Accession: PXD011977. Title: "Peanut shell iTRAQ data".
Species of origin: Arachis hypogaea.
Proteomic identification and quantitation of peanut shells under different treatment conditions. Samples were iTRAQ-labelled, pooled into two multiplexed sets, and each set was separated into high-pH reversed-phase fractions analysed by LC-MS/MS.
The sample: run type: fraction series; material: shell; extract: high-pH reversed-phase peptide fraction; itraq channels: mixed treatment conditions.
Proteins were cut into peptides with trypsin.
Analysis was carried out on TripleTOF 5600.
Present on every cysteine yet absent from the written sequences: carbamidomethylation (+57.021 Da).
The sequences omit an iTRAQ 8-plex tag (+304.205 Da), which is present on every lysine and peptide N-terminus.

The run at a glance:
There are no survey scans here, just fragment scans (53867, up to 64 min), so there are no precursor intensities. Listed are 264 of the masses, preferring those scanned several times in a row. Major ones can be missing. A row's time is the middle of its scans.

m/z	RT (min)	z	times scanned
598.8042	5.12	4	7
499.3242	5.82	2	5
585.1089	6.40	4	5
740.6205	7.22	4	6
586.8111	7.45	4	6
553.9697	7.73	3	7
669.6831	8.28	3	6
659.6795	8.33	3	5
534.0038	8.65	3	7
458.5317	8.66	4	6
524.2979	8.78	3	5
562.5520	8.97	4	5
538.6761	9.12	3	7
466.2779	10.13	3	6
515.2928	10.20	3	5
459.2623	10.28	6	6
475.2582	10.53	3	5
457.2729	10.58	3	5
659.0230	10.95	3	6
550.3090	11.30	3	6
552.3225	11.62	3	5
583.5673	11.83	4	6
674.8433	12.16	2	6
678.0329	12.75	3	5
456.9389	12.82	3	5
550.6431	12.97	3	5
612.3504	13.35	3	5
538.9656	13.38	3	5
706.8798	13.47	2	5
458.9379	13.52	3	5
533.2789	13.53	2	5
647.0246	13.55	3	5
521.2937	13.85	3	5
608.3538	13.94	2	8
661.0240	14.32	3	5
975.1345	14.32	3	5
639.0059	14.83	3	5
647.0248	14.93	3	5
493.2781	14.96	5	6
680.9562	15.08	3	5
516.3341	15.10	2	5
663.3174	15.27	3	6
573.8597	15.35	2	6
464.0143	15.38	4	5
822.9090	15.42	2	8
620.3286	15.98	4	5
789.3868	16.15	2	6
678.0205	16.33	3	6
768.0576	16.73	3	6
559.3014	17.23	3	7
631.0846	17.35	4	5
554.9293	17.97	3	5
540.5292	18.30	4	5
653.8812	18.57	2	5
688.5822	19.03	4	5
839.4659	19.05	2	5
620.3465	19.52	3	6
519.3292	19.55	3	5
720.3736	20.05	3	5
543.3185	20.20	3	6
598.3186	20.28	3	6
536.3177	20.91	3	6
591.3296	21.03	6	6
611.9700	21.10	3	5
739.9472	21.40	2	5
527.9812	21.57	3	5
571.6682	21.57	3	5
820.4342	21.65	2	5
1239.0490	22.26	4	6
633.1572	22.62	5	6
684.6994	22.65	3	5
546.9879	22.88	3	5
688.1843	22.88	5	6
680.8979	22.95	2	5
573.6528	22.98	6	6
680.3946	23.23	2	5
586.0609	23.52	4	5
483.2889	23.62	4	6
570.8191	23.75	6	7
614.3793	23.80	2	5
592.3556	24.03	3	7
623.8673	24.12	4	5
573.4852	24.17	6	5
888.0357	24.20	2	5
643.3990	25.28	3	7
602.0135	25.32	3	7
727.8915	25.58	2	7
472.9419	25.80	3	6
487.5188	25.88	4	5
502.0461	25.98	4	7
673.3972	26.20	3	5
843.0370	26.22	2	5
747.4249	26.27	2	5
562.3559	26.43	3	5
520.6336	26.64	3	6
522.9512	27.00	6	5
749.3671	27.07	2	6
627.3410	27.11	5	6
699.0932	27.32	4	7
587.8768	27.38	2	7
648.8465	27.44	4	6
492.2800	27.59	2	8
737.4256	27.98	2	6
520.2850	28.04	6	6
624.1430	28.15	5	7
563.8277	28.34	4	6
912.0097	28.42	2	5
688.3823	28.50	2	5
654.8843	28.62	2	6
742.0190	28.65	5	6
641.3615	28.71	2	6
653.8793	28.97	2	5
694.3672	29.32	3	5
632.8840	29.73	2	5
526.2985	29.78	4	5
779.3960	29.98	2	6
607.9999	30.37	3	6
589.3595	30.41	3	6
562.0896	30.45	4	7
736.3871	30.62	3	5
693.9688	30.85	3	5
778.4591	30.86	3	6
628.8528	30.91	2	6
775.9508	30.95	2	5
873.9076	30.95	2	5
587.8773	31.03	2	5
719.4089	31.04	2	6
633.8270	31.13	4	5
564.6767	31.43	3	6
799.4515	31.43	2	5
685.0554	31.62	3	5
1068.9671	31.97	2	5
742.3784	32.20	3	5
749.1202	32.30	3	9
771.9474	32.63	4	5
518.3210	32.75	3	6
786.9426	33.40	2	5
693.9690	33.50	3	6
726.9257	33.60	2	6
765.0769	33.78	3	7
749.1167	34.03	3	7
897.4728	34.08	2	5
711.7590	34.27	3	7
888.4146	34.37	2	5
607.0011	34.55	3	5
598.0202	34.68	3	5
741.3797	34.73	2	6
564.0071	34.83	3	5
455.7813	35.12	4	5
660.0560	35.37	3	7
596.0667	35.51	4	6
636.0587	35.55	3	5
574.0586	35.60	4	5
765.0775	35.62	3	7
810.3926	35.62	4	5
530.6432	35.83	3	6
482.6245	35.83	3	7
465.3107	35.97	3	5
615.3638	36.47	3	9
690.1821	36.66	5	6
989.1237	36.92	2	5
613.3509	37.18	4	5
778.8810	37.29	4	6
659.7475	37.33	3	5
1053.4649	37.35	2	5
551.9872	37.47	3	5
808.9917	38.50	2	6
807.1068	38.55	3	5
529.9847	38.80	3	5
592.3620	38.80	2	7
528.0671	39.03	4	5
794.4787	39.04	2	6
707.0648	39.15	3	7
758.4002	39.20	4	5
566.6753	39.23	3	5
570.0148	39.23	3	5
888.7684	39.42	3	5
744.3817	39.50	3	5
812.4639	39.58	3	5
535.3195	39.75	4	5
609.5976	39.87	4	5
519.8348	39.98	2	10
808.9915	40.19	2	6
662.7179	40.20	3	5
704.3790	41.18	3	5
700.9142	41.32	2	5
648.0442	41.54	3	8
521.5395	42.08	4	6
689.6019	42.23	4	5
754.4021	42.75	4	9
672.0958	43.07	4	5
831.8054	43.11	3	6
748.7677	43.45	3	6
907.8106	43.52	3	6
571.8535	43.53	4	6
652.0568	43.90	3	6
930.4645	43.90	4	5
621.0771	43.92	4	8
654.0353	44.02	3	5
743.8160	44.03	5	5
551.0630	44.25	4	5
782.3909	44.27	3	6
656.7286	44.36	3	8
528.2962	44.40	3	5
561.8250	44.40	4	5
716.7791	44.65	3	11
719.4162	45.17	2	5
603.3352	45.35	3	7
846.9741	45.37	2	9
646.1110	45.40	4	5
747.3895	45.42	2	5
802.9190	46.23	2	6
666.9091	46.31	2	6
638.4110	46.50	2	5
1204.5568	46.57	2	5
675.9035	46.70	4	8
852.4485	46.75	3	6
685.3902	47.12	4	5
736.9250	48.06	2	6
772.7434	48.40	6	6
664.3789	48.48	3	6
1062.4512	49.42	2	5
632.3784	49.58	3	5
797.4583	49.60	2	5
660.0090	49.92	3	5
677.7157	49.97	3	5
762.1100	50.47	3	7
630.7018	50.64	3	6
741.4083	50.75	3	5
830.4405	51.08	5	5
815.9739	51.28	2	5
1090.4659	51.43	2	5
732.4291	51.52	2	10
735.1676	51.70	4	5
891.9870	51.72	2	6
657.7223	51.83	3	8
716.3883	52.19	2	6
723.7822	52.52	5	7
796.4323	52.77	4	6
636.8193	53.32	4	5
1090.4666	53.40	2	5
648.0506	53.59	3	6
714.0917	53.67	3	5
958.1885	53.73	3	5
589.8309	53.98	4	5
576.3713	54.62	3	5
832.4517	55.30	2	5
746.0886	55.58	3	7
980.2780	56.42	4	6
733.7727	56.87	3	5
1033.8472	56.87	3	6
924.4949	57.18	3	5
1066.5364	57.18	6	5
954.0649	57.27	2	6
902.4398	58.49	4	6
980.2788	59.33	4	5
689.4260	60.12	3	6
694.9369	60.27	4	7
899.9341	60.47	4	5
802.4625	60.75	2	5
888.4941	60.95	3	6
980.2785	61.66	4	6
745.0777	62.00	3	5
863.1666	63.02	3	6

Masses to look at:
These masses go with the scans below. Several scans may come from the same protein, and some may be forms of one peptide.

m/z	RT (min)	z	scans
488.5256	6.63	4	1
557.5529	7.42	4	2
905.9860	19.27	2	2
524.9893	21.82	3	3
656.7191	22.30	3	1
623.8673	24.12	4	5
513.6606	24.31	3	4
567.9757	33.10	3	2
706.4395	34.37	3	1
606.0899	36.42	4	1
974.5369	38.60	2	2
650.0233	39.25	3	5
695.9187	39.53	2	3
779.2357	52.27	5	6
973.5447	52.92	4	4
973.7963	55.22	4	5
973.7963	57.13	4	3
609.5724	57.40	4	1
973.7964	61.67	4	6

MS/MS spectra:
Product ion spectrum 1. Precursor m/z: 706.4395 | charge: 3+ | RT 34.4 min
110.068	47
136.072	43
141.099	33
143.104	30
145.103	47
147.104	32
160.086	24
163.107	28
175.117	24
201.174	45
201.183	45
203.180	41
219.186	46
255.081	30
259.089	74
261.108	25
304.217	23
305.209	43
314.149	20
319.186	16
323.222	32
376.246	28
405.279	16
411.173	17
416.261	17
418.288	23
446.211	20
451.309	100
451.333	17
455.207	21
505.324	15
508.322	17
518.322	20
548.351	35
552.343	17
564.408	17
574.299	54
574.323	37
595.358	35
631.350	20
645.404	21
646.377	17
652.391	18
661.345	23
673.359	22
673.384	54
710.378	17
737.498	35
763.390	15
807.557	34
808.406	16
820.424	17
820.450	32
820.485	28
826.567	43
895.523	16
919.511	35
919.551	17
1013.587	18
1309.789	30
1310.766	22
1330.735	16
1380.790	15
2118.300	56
Peptide matches: {"KAPEAADIALLLQR": 0.50, "IKASSGQAISGGK as its M+1 isotope": 0.10}
From: 1,3-beta-glucan synthase (Ahy_A03g014009, A0A445DWY8), if the peptide is right
Labelled peaks (first sequence): {"y1": 175.12, "y3": 416.26, "y7": 826.57, "y13": 1380.79, "b1": 737.50, "b7²⁺": 646.38}

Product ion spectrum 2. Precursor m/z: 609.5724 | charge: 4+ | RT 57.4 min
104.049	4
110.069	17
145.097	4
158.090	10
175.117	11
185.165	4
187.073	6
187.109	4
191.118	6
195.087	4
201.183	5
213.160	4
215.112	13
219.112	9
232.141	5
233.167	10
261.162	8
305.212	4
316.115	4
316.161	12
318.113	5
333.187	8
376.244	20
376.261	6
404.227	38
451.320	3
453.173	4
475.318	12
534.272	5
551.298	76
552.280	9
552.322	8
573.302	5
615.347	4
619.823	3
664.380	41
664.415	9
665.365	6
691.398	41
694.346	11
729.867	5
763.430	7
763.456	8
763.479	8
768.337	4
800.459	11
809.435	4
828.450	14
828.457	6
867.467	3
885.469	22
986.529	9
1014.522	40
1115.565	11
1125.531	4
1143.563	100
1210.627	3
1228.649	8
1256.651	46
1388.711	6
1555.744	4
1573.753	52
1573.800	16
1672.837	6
Peptide matches: {"AVTDHGEELMADVVLFATGR": 0.99}
From: Glutathione reductase (Ahy_A05g021745, A0A445CYF4)
Labelled peaks: {"y1": 175.12, "y2": 232.14, "y3": 333.19, "y4": 404.23, "y5": 551.30, "y6": 664.38, "y7": 763.46, "b1": 376.24, "b2": 475.32, "b4": 691.40, "b5": 828.45, "b6": 885.47, "b7": 1014.52, "b8": 1143.56, "b9": 1256.65, "b10²⁺": 694.35, "b11²⁺": 729.87, "b12": 1573.75, "b13": 1672.84, "y1-NH3": 158.09, "y2-NH3": 215.11, "y3-NH3": 316.16, "y5-NH3": 534.27, "b6-H2O": 867.47, "b8-H2O": 1125.53, "b9-H2O²⁺": 619.82, "b12-H2O": 1555.74, "a5": 800.46, "a7": 986.53, "a8": 1115.57, "a9": 1228.65, "int(VL-CO)": 185.17, "int(GE)": 187.07, "int(FA-CO)": 191.12, "int(HG)": 195.09, "int(VL)": 213.16, "int(FA)": 219.11, "int(LF-CO)": 233.17, "int(LF)": 261.16, "int(GEE)": 316.12, "int(MAD)": 318.11, "int(HGEE)": 453.17, "imm H": 110.07, "cleaved tag": 305.21}

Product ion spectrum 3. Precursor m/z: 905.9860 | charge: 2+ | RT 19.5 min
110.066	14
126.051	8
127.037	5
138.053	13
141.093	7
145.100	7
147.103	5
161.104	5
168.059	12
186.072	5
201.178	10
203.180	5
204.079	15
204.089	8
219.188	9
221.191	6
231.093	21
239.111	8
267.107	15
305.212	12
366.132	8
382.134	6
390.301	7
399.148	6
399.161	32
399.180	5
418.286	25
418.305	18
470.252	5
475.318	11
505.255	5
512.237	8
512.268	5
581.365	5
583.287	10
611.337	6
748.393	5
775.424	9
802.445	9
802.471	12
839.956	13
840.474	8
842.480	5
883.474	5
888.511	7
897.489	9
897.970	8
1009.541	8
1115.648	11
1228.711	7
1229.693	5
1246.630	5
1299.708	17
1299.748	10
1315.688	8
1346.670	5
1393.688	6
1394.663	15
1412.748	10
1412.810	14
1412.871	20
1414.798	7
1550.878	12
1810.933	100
Peptide matches: {"IGPTEPSELAIHEN": 0.99}
From: Fructose-bisphosphate aldolase (Ahy_A07g032979, T2B9M0)
Labelled peaks: {"y3": 399.16, "y4": 512.24, "y5": 583.29, "y9²⁺": 505.26, "y13": 1393.69, "b1": 418.31, "b2": 475.32, "b5": 802.47, "b10": 1299.71, "b11": 1412.81, "b12²⁺": 775.42, "b13²⁺": 839.96, "y3-NH3": 382.13, "a1": 390.30, "cleaved tag": 305.21}

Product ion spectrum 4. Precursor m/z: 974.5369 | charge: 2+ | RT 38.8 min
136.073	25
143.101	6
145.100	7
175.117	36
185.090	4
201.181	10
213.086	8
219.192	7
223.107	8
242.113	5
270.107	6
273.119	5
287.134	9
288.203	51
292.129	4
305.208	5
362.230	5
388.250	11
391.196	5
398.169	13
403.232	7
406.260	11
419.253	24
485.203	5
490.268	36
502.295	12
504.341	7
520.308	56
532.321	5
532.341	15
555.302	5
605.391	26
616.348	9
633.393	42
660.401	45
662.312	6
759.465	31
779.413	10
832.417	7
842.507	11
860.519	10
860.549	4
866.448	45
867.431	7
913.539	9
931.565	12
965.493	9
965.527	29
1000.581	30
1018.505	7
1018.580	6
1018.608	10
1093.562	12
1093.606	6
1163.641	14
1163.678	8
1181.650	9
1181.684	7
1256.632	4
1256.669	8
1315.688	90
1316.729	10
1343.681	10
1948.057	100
Peptide matches: {"TNIPSIWAVGDVTDR": 0.99}
From: Glutathione reductase (Ahy_A05g021745, A0A445CYF4)
Labelled peaks: {"y1": 175.12, "y3": 391.20, "y4": 490.27, "y6": 662.31, "y8": 832.42, "y9": 1018.51, "y12": 1315.69, "b1": 406.26, "b2": 520.31, "b3": 633.39, "y2-NH3": 273.12, "b2-H2O": 502.30, "b6-NH3": 913.54, "a3": 605.39, "precursor-H2O²⁺": 965.53, "precursor": 1948.06}
Looks chimeric with: NLQVTASYPDGQSYQVSYNVDLR/3 at m/z 974.50, with y2 288.20, y3 403.23, b2 532.34, y5 616.35, b3 660.40, y6 779.41, b5 860.52, y7 866.45, b8 1181.65, y10 1256.63

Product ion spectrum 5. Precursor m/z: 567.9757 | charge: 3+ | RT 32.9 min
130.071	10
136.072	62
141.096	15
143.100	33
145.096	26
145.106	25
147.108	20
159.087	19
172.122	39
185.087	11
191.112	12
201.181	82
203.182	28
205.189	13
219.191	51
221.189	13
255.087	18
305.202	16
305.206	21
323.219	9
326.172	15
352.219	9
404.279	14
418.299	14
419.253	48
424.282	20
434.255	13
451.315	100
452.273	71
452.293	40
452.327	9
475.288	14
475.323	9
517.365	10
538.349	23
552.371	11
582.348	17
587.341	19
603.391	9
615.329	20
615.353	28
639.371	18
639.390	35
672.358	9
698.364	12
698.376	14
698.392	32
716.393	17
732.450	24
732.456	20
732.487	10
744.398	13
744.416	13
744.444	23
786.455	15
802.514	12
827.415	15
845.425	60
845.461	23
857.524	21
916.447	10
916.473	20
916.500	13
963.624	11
Peptide matches: {"FYTEAFGMK": 0.99}
From: Lactoylglutathione lyase (Ahy_A04g021207, A0A445DJL0)
Labelled peaks: {"y1": 451.32, "y2": 582.35, "y3": 639.37, "y4": 786.46, "b1": 452.27, "b2": 615.35, "b3": 716.39, "b4": 845.43, "b5": 916.47, "b3-H2O": 698.38, "b4-H2O": 827.42, "a1": 424.28, "a2": 587.34, "imm Y": 136.07}

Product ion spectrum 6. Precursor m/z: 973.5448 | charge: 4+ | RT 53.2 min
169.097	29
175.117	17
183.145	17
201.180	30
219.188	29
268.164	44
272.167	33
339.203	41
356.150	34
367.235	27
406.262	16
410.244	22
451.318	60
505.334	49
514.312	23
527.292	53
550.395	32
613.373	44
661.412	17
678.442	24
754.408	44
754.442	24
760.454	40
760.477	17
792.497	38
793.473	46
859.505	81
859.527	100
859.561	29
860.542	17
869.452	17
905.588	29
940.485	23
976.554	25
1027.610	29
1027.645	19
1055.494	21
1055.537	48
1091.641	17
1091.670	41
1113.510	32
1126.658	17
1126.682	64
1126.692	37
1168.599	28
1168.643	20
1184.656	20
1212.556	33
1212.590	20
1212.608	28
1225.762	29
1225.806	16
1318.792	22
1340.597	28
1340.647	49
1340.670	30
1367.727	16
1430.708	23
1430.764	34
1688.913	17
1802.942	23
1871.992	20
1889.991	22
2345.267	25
Peptide matches: {"TVPSAVPAVVFLSGGQSEEEATLNLNAINQVK": 0.90}
From: Fructose-bisphosphate aldolase (Ahy_A07g032979, T2B9M0)
Labelled peaks: {"y1": 451.32, "y2": 550.40, "y3": 678.44, "y4": 792.50, "y5": 905.59, "b1": 406.26, "b2": 505.33, "b5": 760.45, "b6": 859.53, "b8": 1027.61, "b9": 1126.68, "b10": 1225.76, "y3-NH3": 661.41, "y12-NH3²⁺": 793.47, "int(AVPA)": 339.20, "int(VPAV)": 367.24}

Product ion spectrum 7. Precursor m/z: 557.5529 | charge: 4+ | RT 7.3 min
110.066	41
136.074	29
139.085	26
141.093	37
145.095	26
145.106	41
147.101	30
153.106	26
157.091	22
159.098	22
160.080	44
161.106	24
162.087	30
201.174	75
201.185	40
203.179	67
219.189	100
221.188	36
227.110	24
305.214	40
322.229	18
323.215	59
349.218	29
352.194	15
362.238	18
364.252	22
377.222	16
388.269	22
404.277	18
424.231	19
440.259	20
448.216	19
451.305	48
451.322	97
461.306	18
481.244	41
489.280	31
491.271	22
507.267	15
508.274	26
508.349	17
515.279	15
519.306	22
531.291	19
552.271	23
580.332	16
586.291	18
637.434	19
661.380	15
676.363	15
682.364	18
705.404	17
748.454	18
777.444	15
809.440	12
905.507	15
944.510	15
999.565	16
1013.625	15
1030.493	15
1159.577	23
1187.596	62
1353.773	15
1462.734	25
Peptide matches: {"GEAERNPEFQQSVK": 0.98}
From: Tim44-like domain-containing protein (Ahy_B06g081732, A0A444YLR5)
Labelled peaks: {"y1": 451.32, "b1": 362.24, "b2": 491.27, "b5²⁺": 424.23, "b6²⁺": 481.24, "b8": 1187.60, "b10": 1462.73, "y4-NH3": 748.45, "y9-NH3²⁺": 682.36, "cleaved tag": 305.21}

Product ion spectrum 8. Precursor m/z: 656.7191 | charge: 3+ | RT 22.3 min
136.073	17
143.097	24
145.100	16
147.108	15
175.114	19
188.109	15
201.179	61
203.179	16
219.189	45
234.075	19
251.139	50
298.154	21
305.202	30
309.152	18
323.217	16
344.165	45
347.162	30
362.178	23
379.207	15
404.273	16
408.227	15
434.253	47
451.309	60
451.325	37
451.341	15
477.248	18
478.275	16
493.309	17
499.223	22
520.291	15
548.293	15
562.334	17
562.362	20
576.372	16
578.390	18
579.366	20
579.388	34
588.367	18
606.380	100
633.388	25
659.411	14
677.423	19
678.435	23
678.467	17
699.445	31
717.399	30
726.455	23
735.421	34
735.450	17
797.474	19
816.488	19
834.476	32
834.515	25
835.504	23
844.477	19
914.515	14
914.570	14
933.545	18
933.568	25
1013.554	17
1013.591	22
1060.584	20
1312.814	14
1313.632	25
Peptide matches: {"STIPPNVSAAFQK": 0.99}
From: Tim44-like domain-containing protein (Ahy_B06g081732, A0A444YLR5)
Labelled peaks: {"y1": 451.33, "y2": 579.39, "y3": 726.46, "y4": 797.47, "y6²⁺": 478.28, "b3": 606.38, "b6": 914.52, "b7": 1013.59, "b3-H2O": 588.37, "a3": 578.39}

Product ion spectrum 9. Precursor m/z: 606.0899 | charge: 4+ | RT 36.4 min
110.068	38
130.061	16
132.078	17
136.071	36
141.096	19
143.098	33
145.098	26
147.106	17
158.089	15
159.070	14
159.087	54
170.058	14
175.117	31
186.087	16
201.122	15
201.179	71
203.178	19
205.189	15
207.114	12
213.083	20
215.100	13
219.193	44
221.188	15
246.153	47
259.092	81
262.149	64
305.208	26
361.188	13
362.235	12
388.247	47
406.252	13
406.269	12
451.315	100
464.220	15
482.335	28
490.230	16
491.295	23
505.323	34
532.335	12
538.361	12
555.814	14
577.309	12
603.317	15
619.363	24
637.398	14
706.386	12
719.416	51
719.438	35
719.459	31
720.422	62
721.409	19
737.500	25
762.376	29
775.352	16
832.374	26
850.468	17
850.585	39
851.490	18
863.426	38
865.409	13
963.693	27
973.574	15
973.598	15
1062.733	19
Peptide matches: {"KILVYGASFGGDLEDAR as its M+2 isotope": 0.99}
From: Glutathione reductase (Ahy_A05g021745, A0A445CYF4)
Labelled peaks: {"y1": 175.12, "y2": 246.15, "y3": 361.19, "y4": 490.23, "y5": 603.32, "y7": 775.35, "y8": 832.37, "b1": 737.50, "b2": 850.59, "b3": 963.69, "b3²⁺": 482.34, "b4": 1062.73, "b11²⁺": 851.49, "y1-NH3": 158.09, "cleaved tag": 305.21}

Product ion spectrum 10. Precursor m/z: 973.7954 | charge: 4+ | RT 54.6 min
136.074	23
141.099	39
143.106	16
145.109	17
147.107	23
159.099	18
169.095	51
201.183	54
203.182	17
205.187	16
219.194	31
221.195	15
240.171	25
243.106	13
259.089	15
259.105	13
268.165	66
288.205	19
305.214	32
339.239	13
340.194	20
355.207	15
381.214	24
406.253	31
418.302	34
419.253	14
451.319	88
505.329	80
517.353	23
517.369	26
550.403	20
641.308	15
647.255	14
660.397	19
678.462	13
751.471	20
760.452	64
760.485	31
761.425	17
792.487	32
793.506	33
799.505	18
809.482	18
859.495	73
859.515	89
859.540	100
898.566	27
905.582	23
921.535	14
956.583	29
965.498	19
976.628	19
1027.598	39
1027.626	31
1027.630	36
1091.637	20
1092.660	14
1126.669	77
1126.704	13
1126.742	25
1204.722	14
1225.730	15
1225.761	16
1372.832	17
Against scan 6, the neutral mass is about 1.00 Da heavier. Shared peaks include scan 6's b5, b6, b8, b9, b10, y1, y4 and y5.
Peptide matches: {"TVPSAVPAVVFLSGGQSEEEATLNLN[Deamidated]AINQVK": 0.85}
From: Fructose-bisphosphate aldolase (Ahy_A07g032979, T2B9M0)
Labelled peaks: {"y1": 451.32, "y4": 792.49, "y5": 905.58, "y6": 976.63, "y7": 1091.64, "y8": 1204.72, "b1": 406.25, "b2": 505.33, "b5": 760.45, "b6": 859.52, "b7": 956.58, "b8": 1027.60, "b9": 1126.67, "b10": 1225.76, "b11": 1372.83, "int(AVP)": 268.17, "cleaved tag": 305.21}

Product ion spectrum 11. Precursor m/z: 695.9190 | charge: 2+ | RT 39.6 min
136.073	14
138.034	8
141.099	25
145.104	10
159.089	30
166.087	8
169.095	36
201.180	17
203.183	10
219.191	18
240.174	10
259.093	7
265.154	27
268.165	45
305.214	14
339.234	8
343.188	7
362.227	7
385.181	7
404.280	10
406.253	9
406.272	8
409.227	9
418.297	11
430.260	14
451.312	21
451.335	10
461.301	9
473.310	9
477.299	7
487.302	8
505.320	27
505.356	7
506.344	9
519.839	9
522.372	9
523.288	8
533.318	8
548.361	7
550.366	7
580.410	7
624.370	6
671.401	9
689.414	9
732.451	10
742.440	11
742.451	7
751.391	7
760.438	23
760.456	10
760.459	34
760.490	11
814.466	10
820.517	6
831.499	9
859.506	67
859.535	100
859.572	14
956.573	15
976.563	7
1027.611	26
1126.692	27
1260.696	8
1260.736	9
Against scan 6, the neutral mass is about 2500.33 Da lighter. The peaks in common include scan 6's b1, b5, b8 and b9.
Peptide matches: {"TVPSAVPAVVF": 0.99}
From: Fructose-bisphosphate aldolase (Ahy_A07g032979, T2B9M0)
Labelled peaks: {"y1": 166.09, "y2": 265.15, "b1": 406.25, "b2": 505.32, "b4": 689.41, "b5": 760.46, "b6": 859.51, "b7": 956.57, "b8": 1027.61, "b9": 1126.69, "b4-H2O": 671.40, "b5-H2O": 742.44, "int(AVP)": 268.17, "int(PSAVPA)": 523.29, "cleaved tag": 305.21}

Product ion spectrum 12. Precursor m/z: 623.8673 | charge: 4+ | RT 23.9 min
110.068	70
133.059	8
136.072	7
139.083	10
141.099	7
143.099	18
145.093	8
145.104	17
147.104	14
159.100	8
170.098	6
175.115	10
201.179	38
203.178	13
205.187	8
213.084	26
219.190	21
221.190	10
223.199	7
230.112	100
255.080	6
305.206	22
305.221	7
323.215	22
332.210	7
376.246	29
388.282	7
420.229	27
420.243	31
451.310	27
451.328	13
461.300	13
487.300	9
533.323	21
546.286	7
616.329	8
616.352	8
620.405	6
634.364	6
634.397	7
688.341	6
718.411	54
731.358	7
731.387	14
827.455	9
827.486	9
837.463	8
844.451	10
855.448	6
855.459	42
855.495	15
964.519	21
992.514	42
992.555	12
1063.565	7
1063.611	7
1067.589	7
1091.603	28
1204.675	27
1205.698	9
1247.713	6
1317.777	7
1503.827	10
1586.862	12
Peptide matches: {"ALNDHHVLLEGTLLKPN": 0.99}
From: Fructose-bisphosphate aldolase (Ahy_A07g032979, T2B9M0)
Labelled peaks: {"y1": 133.06, "y2": 230.11, "b1": 376.25, "b4": 718.41, "b5": 855.46, "b6": 992.51, "b7": 1091.60, "b8": 1204.68, "b9": 1317.78, "b11": 1503.83, "y2-NH3": 213.08, "b5-H2O": 837.46, "b12-H2O": 1586.86, "a6": 964.52}

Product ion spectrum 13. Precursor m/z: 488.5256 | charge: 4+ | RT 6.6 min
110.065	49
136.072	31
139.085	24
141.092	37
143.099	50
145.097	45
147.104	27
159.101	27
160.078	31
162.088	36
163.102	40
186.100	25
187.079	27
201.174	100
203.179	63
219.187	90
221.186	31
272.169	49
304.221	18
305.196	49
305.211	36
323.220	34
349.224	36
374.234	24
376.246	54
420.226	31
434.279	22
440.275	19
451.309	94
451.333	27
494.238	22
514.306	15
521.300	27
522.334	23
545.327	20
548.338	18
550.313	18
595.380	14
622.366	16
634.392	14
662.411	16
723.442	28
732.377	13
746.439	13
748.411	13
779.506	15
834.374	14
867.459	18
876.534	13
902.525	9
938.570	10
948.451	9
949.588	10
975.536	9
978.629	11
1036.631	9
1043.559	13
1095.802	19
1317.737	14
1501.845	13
Peptide matches: unidentified

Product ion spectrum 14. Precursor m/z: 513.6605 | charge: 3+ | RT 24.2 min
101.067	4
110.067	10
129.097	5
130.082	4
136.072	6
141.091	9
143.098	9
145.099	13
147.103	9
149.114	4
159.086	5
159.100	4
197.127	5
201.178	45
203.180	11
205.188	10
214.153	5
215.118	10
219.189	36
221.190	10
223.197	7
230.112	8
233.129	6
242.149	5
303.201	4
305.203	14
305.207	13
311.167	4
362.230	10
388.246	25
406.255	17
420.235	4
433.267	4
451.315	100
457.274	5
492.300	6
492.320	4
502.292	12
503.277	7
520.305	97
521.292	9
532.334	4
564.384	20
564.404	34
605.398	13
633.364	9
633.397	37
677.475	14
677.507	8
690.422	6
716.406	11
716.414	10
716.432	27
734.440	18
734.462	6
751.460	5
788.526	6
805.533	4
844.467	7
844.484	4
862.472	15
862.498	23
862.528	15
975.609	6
Peptide matches: {"TNLTQLIK": 0.99}
From: Glutathione reductase (Ahy_A05g021745, A0A445CYF4)
Labelled peaks: {"y1": 451.32, "y2": 564.40, "y3": 677.48, "y4": 805.53, "b1": 406.26, "b2": 520.31, "b3": 633.40, "b4": 734.44, "b5": 862.50, "y4-NH3": 788.53, "b2-H2O": 502.29, "b2-NH3": 503.28, "b4-H2O": 716.43, "b5-H2O": 844.48, "a2": 492.30, "a3": 605.40, "int(TQ)": 230.11, "int(QL)": 242.15}

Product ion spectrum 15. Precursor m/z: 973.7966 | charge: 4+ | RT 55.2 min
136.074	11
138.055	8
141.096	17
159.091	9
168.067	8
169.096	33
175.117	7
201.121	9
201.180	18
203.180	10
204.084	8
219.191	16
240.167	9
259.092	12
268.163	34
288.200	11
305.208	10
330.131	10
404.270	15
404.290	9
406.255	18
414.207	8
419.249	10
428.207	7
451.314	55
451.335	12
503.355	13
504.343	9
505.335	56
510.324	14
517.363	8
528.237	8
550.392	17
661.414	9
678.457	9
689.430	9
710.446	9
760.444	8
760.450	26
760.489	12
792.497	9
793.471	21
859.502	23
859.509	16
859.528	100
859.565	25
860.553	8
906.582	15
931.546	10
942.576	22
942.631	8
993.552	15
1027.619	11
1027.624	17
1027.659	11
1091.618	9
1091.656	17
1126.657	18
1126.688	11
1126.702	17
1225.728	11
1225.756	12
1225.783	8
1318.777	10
Peptide matches: {"TVPSAVPAVVFLSGGQSEEEATLNLN[Deamidated]AINQVK": 0.40, "TVPSAVPAVVFLSGGQSEEEATLNLNAIN[Deamidated]QVK": 0.35}
From: Fructose-bisphosphate aldolase (Ahy_A07g032979, T2B9M0), if the peptide is right
Labelled peaks (first sequence): {"y2": 550.39, "y3": 678.46, "y4": 792.50, "y7": 1091.66, "y9": 1318.78, "b2": 505.34, "b5": 760.45, "b6": 859.53, "b8": 1027.62, "b9": 1126.69, "b10": 1225.76, "y12-H2O²⁺": 793.47, "int(EEA)": 330.13}

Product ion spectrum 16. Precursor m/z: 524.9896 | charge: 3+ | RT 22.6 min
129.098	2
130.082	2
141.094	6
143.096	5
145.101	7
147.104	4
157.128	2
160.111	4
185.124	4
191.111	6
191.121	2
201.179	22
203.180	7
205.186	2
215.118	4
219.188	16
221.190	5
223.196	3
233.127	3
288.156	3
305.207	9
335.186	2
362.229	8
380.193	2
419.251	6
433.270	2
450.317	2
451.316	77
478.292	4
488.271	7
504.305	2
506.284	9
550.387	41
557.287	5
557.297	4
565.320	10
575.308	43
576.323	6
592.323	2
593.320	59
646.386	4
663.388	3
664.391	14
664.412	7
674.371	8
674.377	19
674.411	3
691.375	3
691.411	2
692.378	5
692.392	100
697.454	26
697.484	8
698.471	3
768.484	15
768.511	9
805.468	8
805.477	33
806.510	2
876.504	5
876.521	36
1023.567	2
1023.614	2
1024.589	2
Peptide matches: {"GGSSVIAFVK": 0.99}
From: Lactoylglutathione lyase (Ahy_A04g021207, A0A445DJL0)
Labelled peaks: {"y1": 451.32, "y2": 550.39, "y3": 697.45, "y4": 768.48, "b1": 362.23, "b2": 419.25, "b3": 506.28, "b4": 593.32, "b5": 692.39, "b6": 805.47, "b7": 876.50, "b8": 1023.57, "b3-H2O": 488.27, "b4-H2O": 575.31, "b5-H2O": 674.38, "a3": 478.29, "a4": 565.32, "a5": 664.39}

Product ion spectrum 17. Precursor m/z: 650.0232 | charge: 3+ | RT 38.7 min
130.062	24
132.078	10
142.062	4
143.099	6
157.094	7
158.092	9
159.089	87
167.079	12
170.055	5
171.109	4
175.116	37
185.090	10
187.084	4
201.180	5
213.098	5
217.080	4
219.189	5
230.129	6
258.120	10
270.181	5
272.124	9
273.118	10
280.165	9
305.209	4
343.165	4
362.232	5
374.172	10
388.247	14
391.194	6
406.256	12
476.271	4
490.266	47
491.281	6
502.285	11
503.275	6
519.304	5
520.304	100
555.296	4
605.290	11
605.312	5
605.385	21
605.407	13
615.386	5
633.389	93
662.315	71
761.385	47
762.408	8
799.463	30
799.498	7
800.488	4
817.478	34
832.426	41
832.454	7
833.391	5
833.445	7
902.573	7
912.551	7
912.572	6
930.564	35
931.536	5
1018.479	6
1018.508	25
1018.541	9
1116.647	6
The same neutral mass as scan 4, in a different charge state and at about the same time. Shared peaks include scan 4's b2, b3, y1, y3, y4, y6, y8 and y9.
Peptide matches: {"TNIPSIWAVGDVTDR": 0.99}
From: Glutathione reductase (Ahy_A05g021745, A0A445CYF4)
Labelled peaks: {"y1": 175.12, "y3": 391.19, "y4": 490.27, "y5": 605.29, "y6": 662.32, "y7": 761.39, "y8": 832.43, "y9": 1018.51, "b1": 406.26, "b2": 520.30, "b3": 633.39, "b5": 817.48, "b6": 930.56, "b7": 1116.65, "y1-NH3": 158.09, "y2-NH3": 273.12, "y3-NH3": 374.17, "b2-H2O": 502.29, "b2-NH3": 503.28, "b3-H2O": 615.39, "b5-H2O": 799.46, "b6-H2O": 912.55, "a3": 605.39, "a6": 902.57, "int(VGD)": 272.12, "int(AVGD)": 343.17, "int(PSIWA)": 555.30, "imm W": 159.09}

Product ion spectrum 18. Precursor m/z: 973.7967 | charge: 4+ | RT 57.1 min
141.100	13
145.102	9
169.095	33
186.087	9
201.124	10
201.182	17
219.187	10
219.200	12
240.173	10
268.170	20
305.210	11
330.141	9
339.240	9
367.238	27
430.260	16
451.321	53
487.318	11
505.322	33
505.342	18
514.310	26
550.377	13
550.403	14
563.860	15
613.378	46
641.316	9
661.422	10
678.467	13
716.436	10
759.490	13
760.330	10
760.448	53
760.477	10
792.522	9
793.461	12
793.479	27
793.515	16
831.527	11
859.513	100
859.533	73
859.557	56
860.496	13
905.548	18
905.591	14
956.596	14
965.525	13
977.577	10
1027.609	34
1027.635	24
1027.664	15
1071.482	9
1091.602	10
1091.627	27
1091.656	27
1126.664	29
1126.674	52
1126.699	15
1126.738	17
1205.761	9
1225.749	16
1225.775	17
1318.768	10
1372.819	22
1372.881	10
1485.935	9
The same precursor as scan 10, but 3 min later. A modification may sit on another residue here, which would move the fragments between the two sites. Recurring here: scan 10's b5, b6, b8, b9, b10, b11, y1 and y7.
Peptide matches: {"TVPSAVPAVVFLSGGQSEEEATLNLNAIN[Deamidated]QVK": 0.75, "TVPSAVPAVVFLSGGQSEEEATLNLNAINQ[Deamidated]VK": 0.10}
From: Fructose-bisphosphate aldolase (Ahy_A07g032979, T2B9M0)
Labelled peaks (first sequence): {"y1": 451.32, "y2": 550.38, "y4": 793.48, "y6": 977.58, "y7": 1091.63, "y9": 1318.77, "y10²⁺": 716.44, "b2": 505.32, "b5": 760.45, "b6": 859.51, "b8": 1027.61, "b9": 1126.67, "b10": 1225.75, "b11": 1372.82, "y3-NH3": 661.42, "y12-H2O²⁺": 793.46, "b2-H2O": 487.32, "a6": 831.53, "int(SGGQ)": 330.14, "cleaved tag": 305.21}

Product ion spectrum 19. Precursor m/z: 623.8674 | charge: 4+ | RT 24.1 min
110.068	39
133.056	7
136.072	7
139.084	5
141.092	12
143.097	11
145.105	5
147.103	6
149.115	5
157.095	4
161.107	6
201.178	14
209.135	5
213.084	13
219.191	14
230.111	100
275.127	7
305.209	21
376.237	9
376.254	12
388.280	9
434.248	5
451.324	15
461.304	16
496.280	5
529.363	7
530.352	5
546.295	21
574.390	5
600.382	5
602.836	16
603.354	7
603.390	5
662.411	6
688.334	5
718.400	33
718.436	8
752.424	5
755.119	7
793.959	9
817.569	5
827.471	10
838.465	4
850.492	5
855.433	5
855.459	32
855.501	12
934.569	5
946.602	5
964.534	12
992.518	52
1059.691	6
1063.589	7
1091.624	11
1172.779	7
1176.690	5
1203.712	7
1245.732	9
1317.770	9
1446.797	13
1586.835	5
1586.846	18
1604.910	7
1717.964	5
Same precursor as scan 12 and at about the same time. Recurring here: scan 12's b1, b4, b5, b6, b9 and y2.
Peptide matches: {"ALNDHHVLLEGTLLKPN": 0.99}
From: Fructose-bisphosphate aldolase (Ahy_A07g032979, T2B9M0)
Labelled peaks: {"y2": 230.11, "y3": 662.41, "b1": 376.25, "b4": 718.40, "b5": 855.46, "b6": 992.52, "b7²⁺": 546.30, "b8²⁺": 602.84, "b9": 1317.77, "b10": 1446.80, "b11²⁺": 752.42, "b13": 1717.96, "b15³⁺": 755.12, "y2-NH3": 213.08, "b12-H2O": 1586.85, "a5": 827.47, "cleaved tag": 305.21}

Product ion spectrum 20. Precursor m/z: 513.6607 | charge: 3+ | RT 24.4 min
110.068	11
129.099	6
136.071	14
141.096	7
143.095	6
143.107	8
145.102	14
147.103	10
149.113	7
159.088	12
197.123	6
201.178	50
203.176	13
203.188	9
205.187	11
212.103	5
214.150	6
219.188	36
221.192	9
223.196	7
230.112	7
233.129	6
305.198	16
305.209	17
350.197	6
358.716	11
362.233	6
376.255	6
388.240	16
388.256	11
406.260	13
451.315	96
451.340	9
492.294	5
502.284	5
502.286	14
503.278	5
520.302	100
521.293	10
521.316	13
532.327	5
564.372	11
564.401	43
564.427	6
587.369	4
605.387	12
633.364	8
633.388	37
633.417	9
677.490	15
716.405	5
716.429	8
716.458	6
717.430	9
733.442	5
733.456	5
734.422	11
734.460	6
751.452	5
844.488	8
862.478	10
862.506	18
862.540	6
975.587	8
The same precursor as scan 14 and at about the same time. The peaks in common include scan 14's b1, b2, b3, b5, y1, y2 and y3.
Peptide matches: {"TNLTQLIK": 0.99}
From: Glutathione reductase (Ahy_A05g021745, A0A445CYF4)
Labelled peaks: {"y1": 451.32, "y2": 564.40, "y3": 677.49, "b1": 406.26, "b2": 520.30, "b3": 633.39, "b4": 734.42, "b5": 862.51, "b6": 975.59, "b2-H2O": 502.29, "b2-NH3": 503.28, "b4-H2O": 716.43, "b5-H2O": 844.49, "a3": 605.39, "int(TQ-H2O)": 212.10, "int(TQ)": 230.11}

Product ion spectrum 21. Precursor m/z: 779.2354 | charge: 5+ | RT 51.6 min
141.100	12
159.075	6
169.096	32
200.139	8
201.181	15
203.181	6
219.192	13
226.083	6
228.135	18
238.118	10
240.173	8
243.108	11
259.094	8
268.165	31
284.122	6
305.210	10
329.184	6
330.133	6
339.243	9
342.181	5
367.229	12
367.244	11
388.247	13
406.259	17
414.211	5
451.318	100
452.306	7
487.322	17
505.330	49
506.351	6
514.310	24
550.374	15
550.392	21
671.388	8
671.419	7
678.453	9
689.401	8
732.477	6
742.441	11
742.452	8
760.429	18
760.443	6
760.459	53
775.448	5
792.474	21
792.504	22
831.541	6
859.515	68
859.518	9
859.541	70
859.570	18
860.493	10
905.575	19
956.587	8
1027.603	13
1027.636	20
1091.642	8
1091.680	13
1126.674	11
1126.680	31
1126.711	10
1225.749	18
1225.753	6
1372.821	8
Same neutral mass as scan 10, in a different charge state, but 3 min earlier. The peaks in common include scan 10's b8, b9, b10, b11, y1, y4, y5 and y7.
Peptide matches: {"TVPSAVPAVVFLSGGQSEEEATLNLN[Deamidated]AINQVK": 0.75, "TVPSAVPAVVFLSGGQSEEEATLNLNAINQVK as its M+1 isotope": 0.15, "TVPSAVPAVVFLSGGQSEEEATLN[Deamidated]LNAINQVK": 0.05}
From: Fructose-bisphosphate aldolase (Ahy_A07g032979, T2B9M0)
Labelled peaks (first sequence): {"y1": 451.32, "y2": 550.39, "y3": 678.45, "y4": 792.47, "y5": 905.58, "y7": 1091.64, "b1": 406.26, "b2": 505.33, "b4": 689.40, "b5": 760.44, "b6": 859.52, "b7": 956.59, "b8": 1027.60, "b9": 1126.68, "b10": 1225.75, "b11": 1372.82, "y4-NH3": 775.45, "b2-H2O": 487.32, "b5-H2O": 742.44, "int(GGQ)": 243.11, "int(AVP)": 268.17, "int(TLN)": 329.18, "int(EEA)": 330.13, "int(NQV)": 342.18}

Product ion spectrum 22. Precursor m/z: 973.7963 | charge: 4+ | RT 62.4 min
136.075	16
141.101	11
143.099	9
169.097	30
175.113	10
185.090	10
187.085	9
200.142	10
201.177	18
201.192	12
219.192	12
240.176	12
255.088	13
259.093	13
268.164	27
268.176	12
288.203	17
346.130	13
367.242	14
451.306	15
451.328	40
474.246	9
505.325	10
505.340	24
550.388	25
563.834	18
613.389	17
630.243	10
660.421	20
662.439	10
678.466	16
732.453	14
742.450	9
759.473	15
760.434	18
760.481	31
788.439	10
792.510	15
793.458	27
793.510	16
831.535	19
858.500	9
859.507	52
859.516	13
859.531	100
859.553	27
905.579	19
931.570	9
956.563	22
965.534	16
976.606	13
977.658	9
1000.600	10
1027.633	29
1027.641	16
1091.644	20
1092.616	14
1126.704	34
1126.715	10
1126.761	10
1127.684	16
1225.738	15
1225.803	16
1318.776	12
The same precursor as scan 10, but 8 min later. The peaks in common include that scan's b2, b6, b7, b10, y5, y6 and y7.
Peptide matches: {"TVPSAVPAVVFLSGGQSEEEATLNLN[Deamidated]AINQVK": 0.65, "TVPSAVPAVVFLSGGQSEEEATLNLNAINQVK as its M+1 isotope": 0.10, "TVPSAVPAVVFLSGGQSEEEATLN[Deamidated]LNAINQVK": 0.05}
From: Fructose-bisphosphate aldolase (Ahy_A07g032979, T2B9M0)
Labelled peaks (first sequence): {"y2": 550.39, "y5": 905.58, "y6": 976.61, "y7": 1091.64, "y9": 1318.78, "b2": 505.33, "b6": 859.52, "b7": 956.56, "b10": 1225.74, "y12-H2O²⁺": 793.46, "b5-H2O": 742.45}

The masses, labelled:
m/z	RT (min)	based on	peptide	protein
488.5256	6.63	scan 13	not assigned	-
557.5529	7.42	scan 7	GEAERNPEFQQSVK	Tim44-like domain-containing protein (A0A444YLR5)
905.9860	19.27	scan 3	IGPTEPSELAIHEN	Fructose-bisphosphate aldolase (T2B9M0)
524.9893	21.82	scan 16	GGSSVIAFVK	Lactoylglutathione lyase (A0A445DJL0)
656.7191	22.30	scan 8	STIPPNVSAAFQK	Tim44-like domain-containing protein (A0A444YLR5)
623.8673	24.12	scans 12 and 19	ALNDHHVLLEGTLLKPN	Fructose-bisphosphate aldolase (T2B9M0)
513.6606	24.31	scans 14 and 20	TNLTQLIK	Glutathione reductase (A0A445CYF4)
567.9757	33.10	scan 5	FYTEAFGMK	Lactoylglutathione lyase (A0A445DJL0)
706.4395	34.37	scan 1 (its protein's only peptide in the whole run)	KAPEAADIALLLQR (only a guess)	1,3-beta-glucan synthase (A0A445DWY8), if the peptide is right (rests on one peptide)
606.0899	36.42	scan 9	KILVYGASFGGDLEDAR as its M+2 isotope	Glutathione reductase (A0A445CYF4)
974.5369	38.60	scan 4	TNIPSIWAVGDVTDR	Glutathione reductase (A0A445CYF4)
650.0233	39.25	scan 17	TNIPSIWAVGDVTDR	Glutathione reductase (A0A445CYF4)
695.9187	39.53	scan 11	TVPSAVPAVVF	Fructose-bisphosphate aldolase (T2B9M0)
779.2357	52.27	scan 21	TVPSAVPAVVFLSGGQSEEEATLNLN[Deamidated]AINQVK (modification uncertain)	Fructose-bisphosphate aldolase (T2B9M0)
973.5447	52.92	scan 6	TVPSAVPAVVFLSGGQSEEEATLNLNAINQVK	Fructose-bisphosphate aldolase (T2B9M0)
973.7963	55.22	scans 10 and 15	TVPSAVPAVVFLSGGQSEEEATLNLN[Deamidated]AINQVK	Fructose-bisphosphate aldolase (T2B9M0)
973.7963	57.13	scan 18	TVPSAVPAVVFLSGGQSEEEATLNLNAIN[Deamidated]QVK (site uncertain)	Fructose-bisphosphate aldolase (T2B9M0)
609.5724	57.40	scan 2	AVTDHGEELMADVVLFATGR	Glutathione reductase (A0A445CYF4)
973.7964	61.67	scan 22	TVPSAVPAVVFLSGGQSEEEATLNLN[Deamidated]AINQVK (modification uncertain)	Fructose-bisphosphate aldolase (T2B9M0)

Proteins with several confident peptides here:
- Scans 2, 4, 9, 14, 17 and 20: 4 peptides of Glutathione reductase (Ahy_A05g021745, A0A445CYF4). These scans cover residues 80-96, 263-270, 277-296 and 333-347 of its 510 residues.
- Scans 3, 6, 10, 11, 12, 18, 19, 21 and 22: 4 peptides of Fructose-bisphosphate aldolase (Ahy_A07g032979, T2B9M0). These scans cover residues 149-162, 211-227 and 254-285 of its 358 residues. Scan 15 may belong here too.
- Scans 5 and 16: 2 peptides of Lactoylglutathione lyase (Ahy_A04g021207, A0A445DJL0). These scans cover residues 38-46 and 124-133 of its 287 residues.
- Scans 7 and 8: 2 peptides of Tim44-like domain-containing protein (Ahy_B06g081732, A0A444YLR5). These scans cover residues 57-70 and 186-198 of its 518 residues.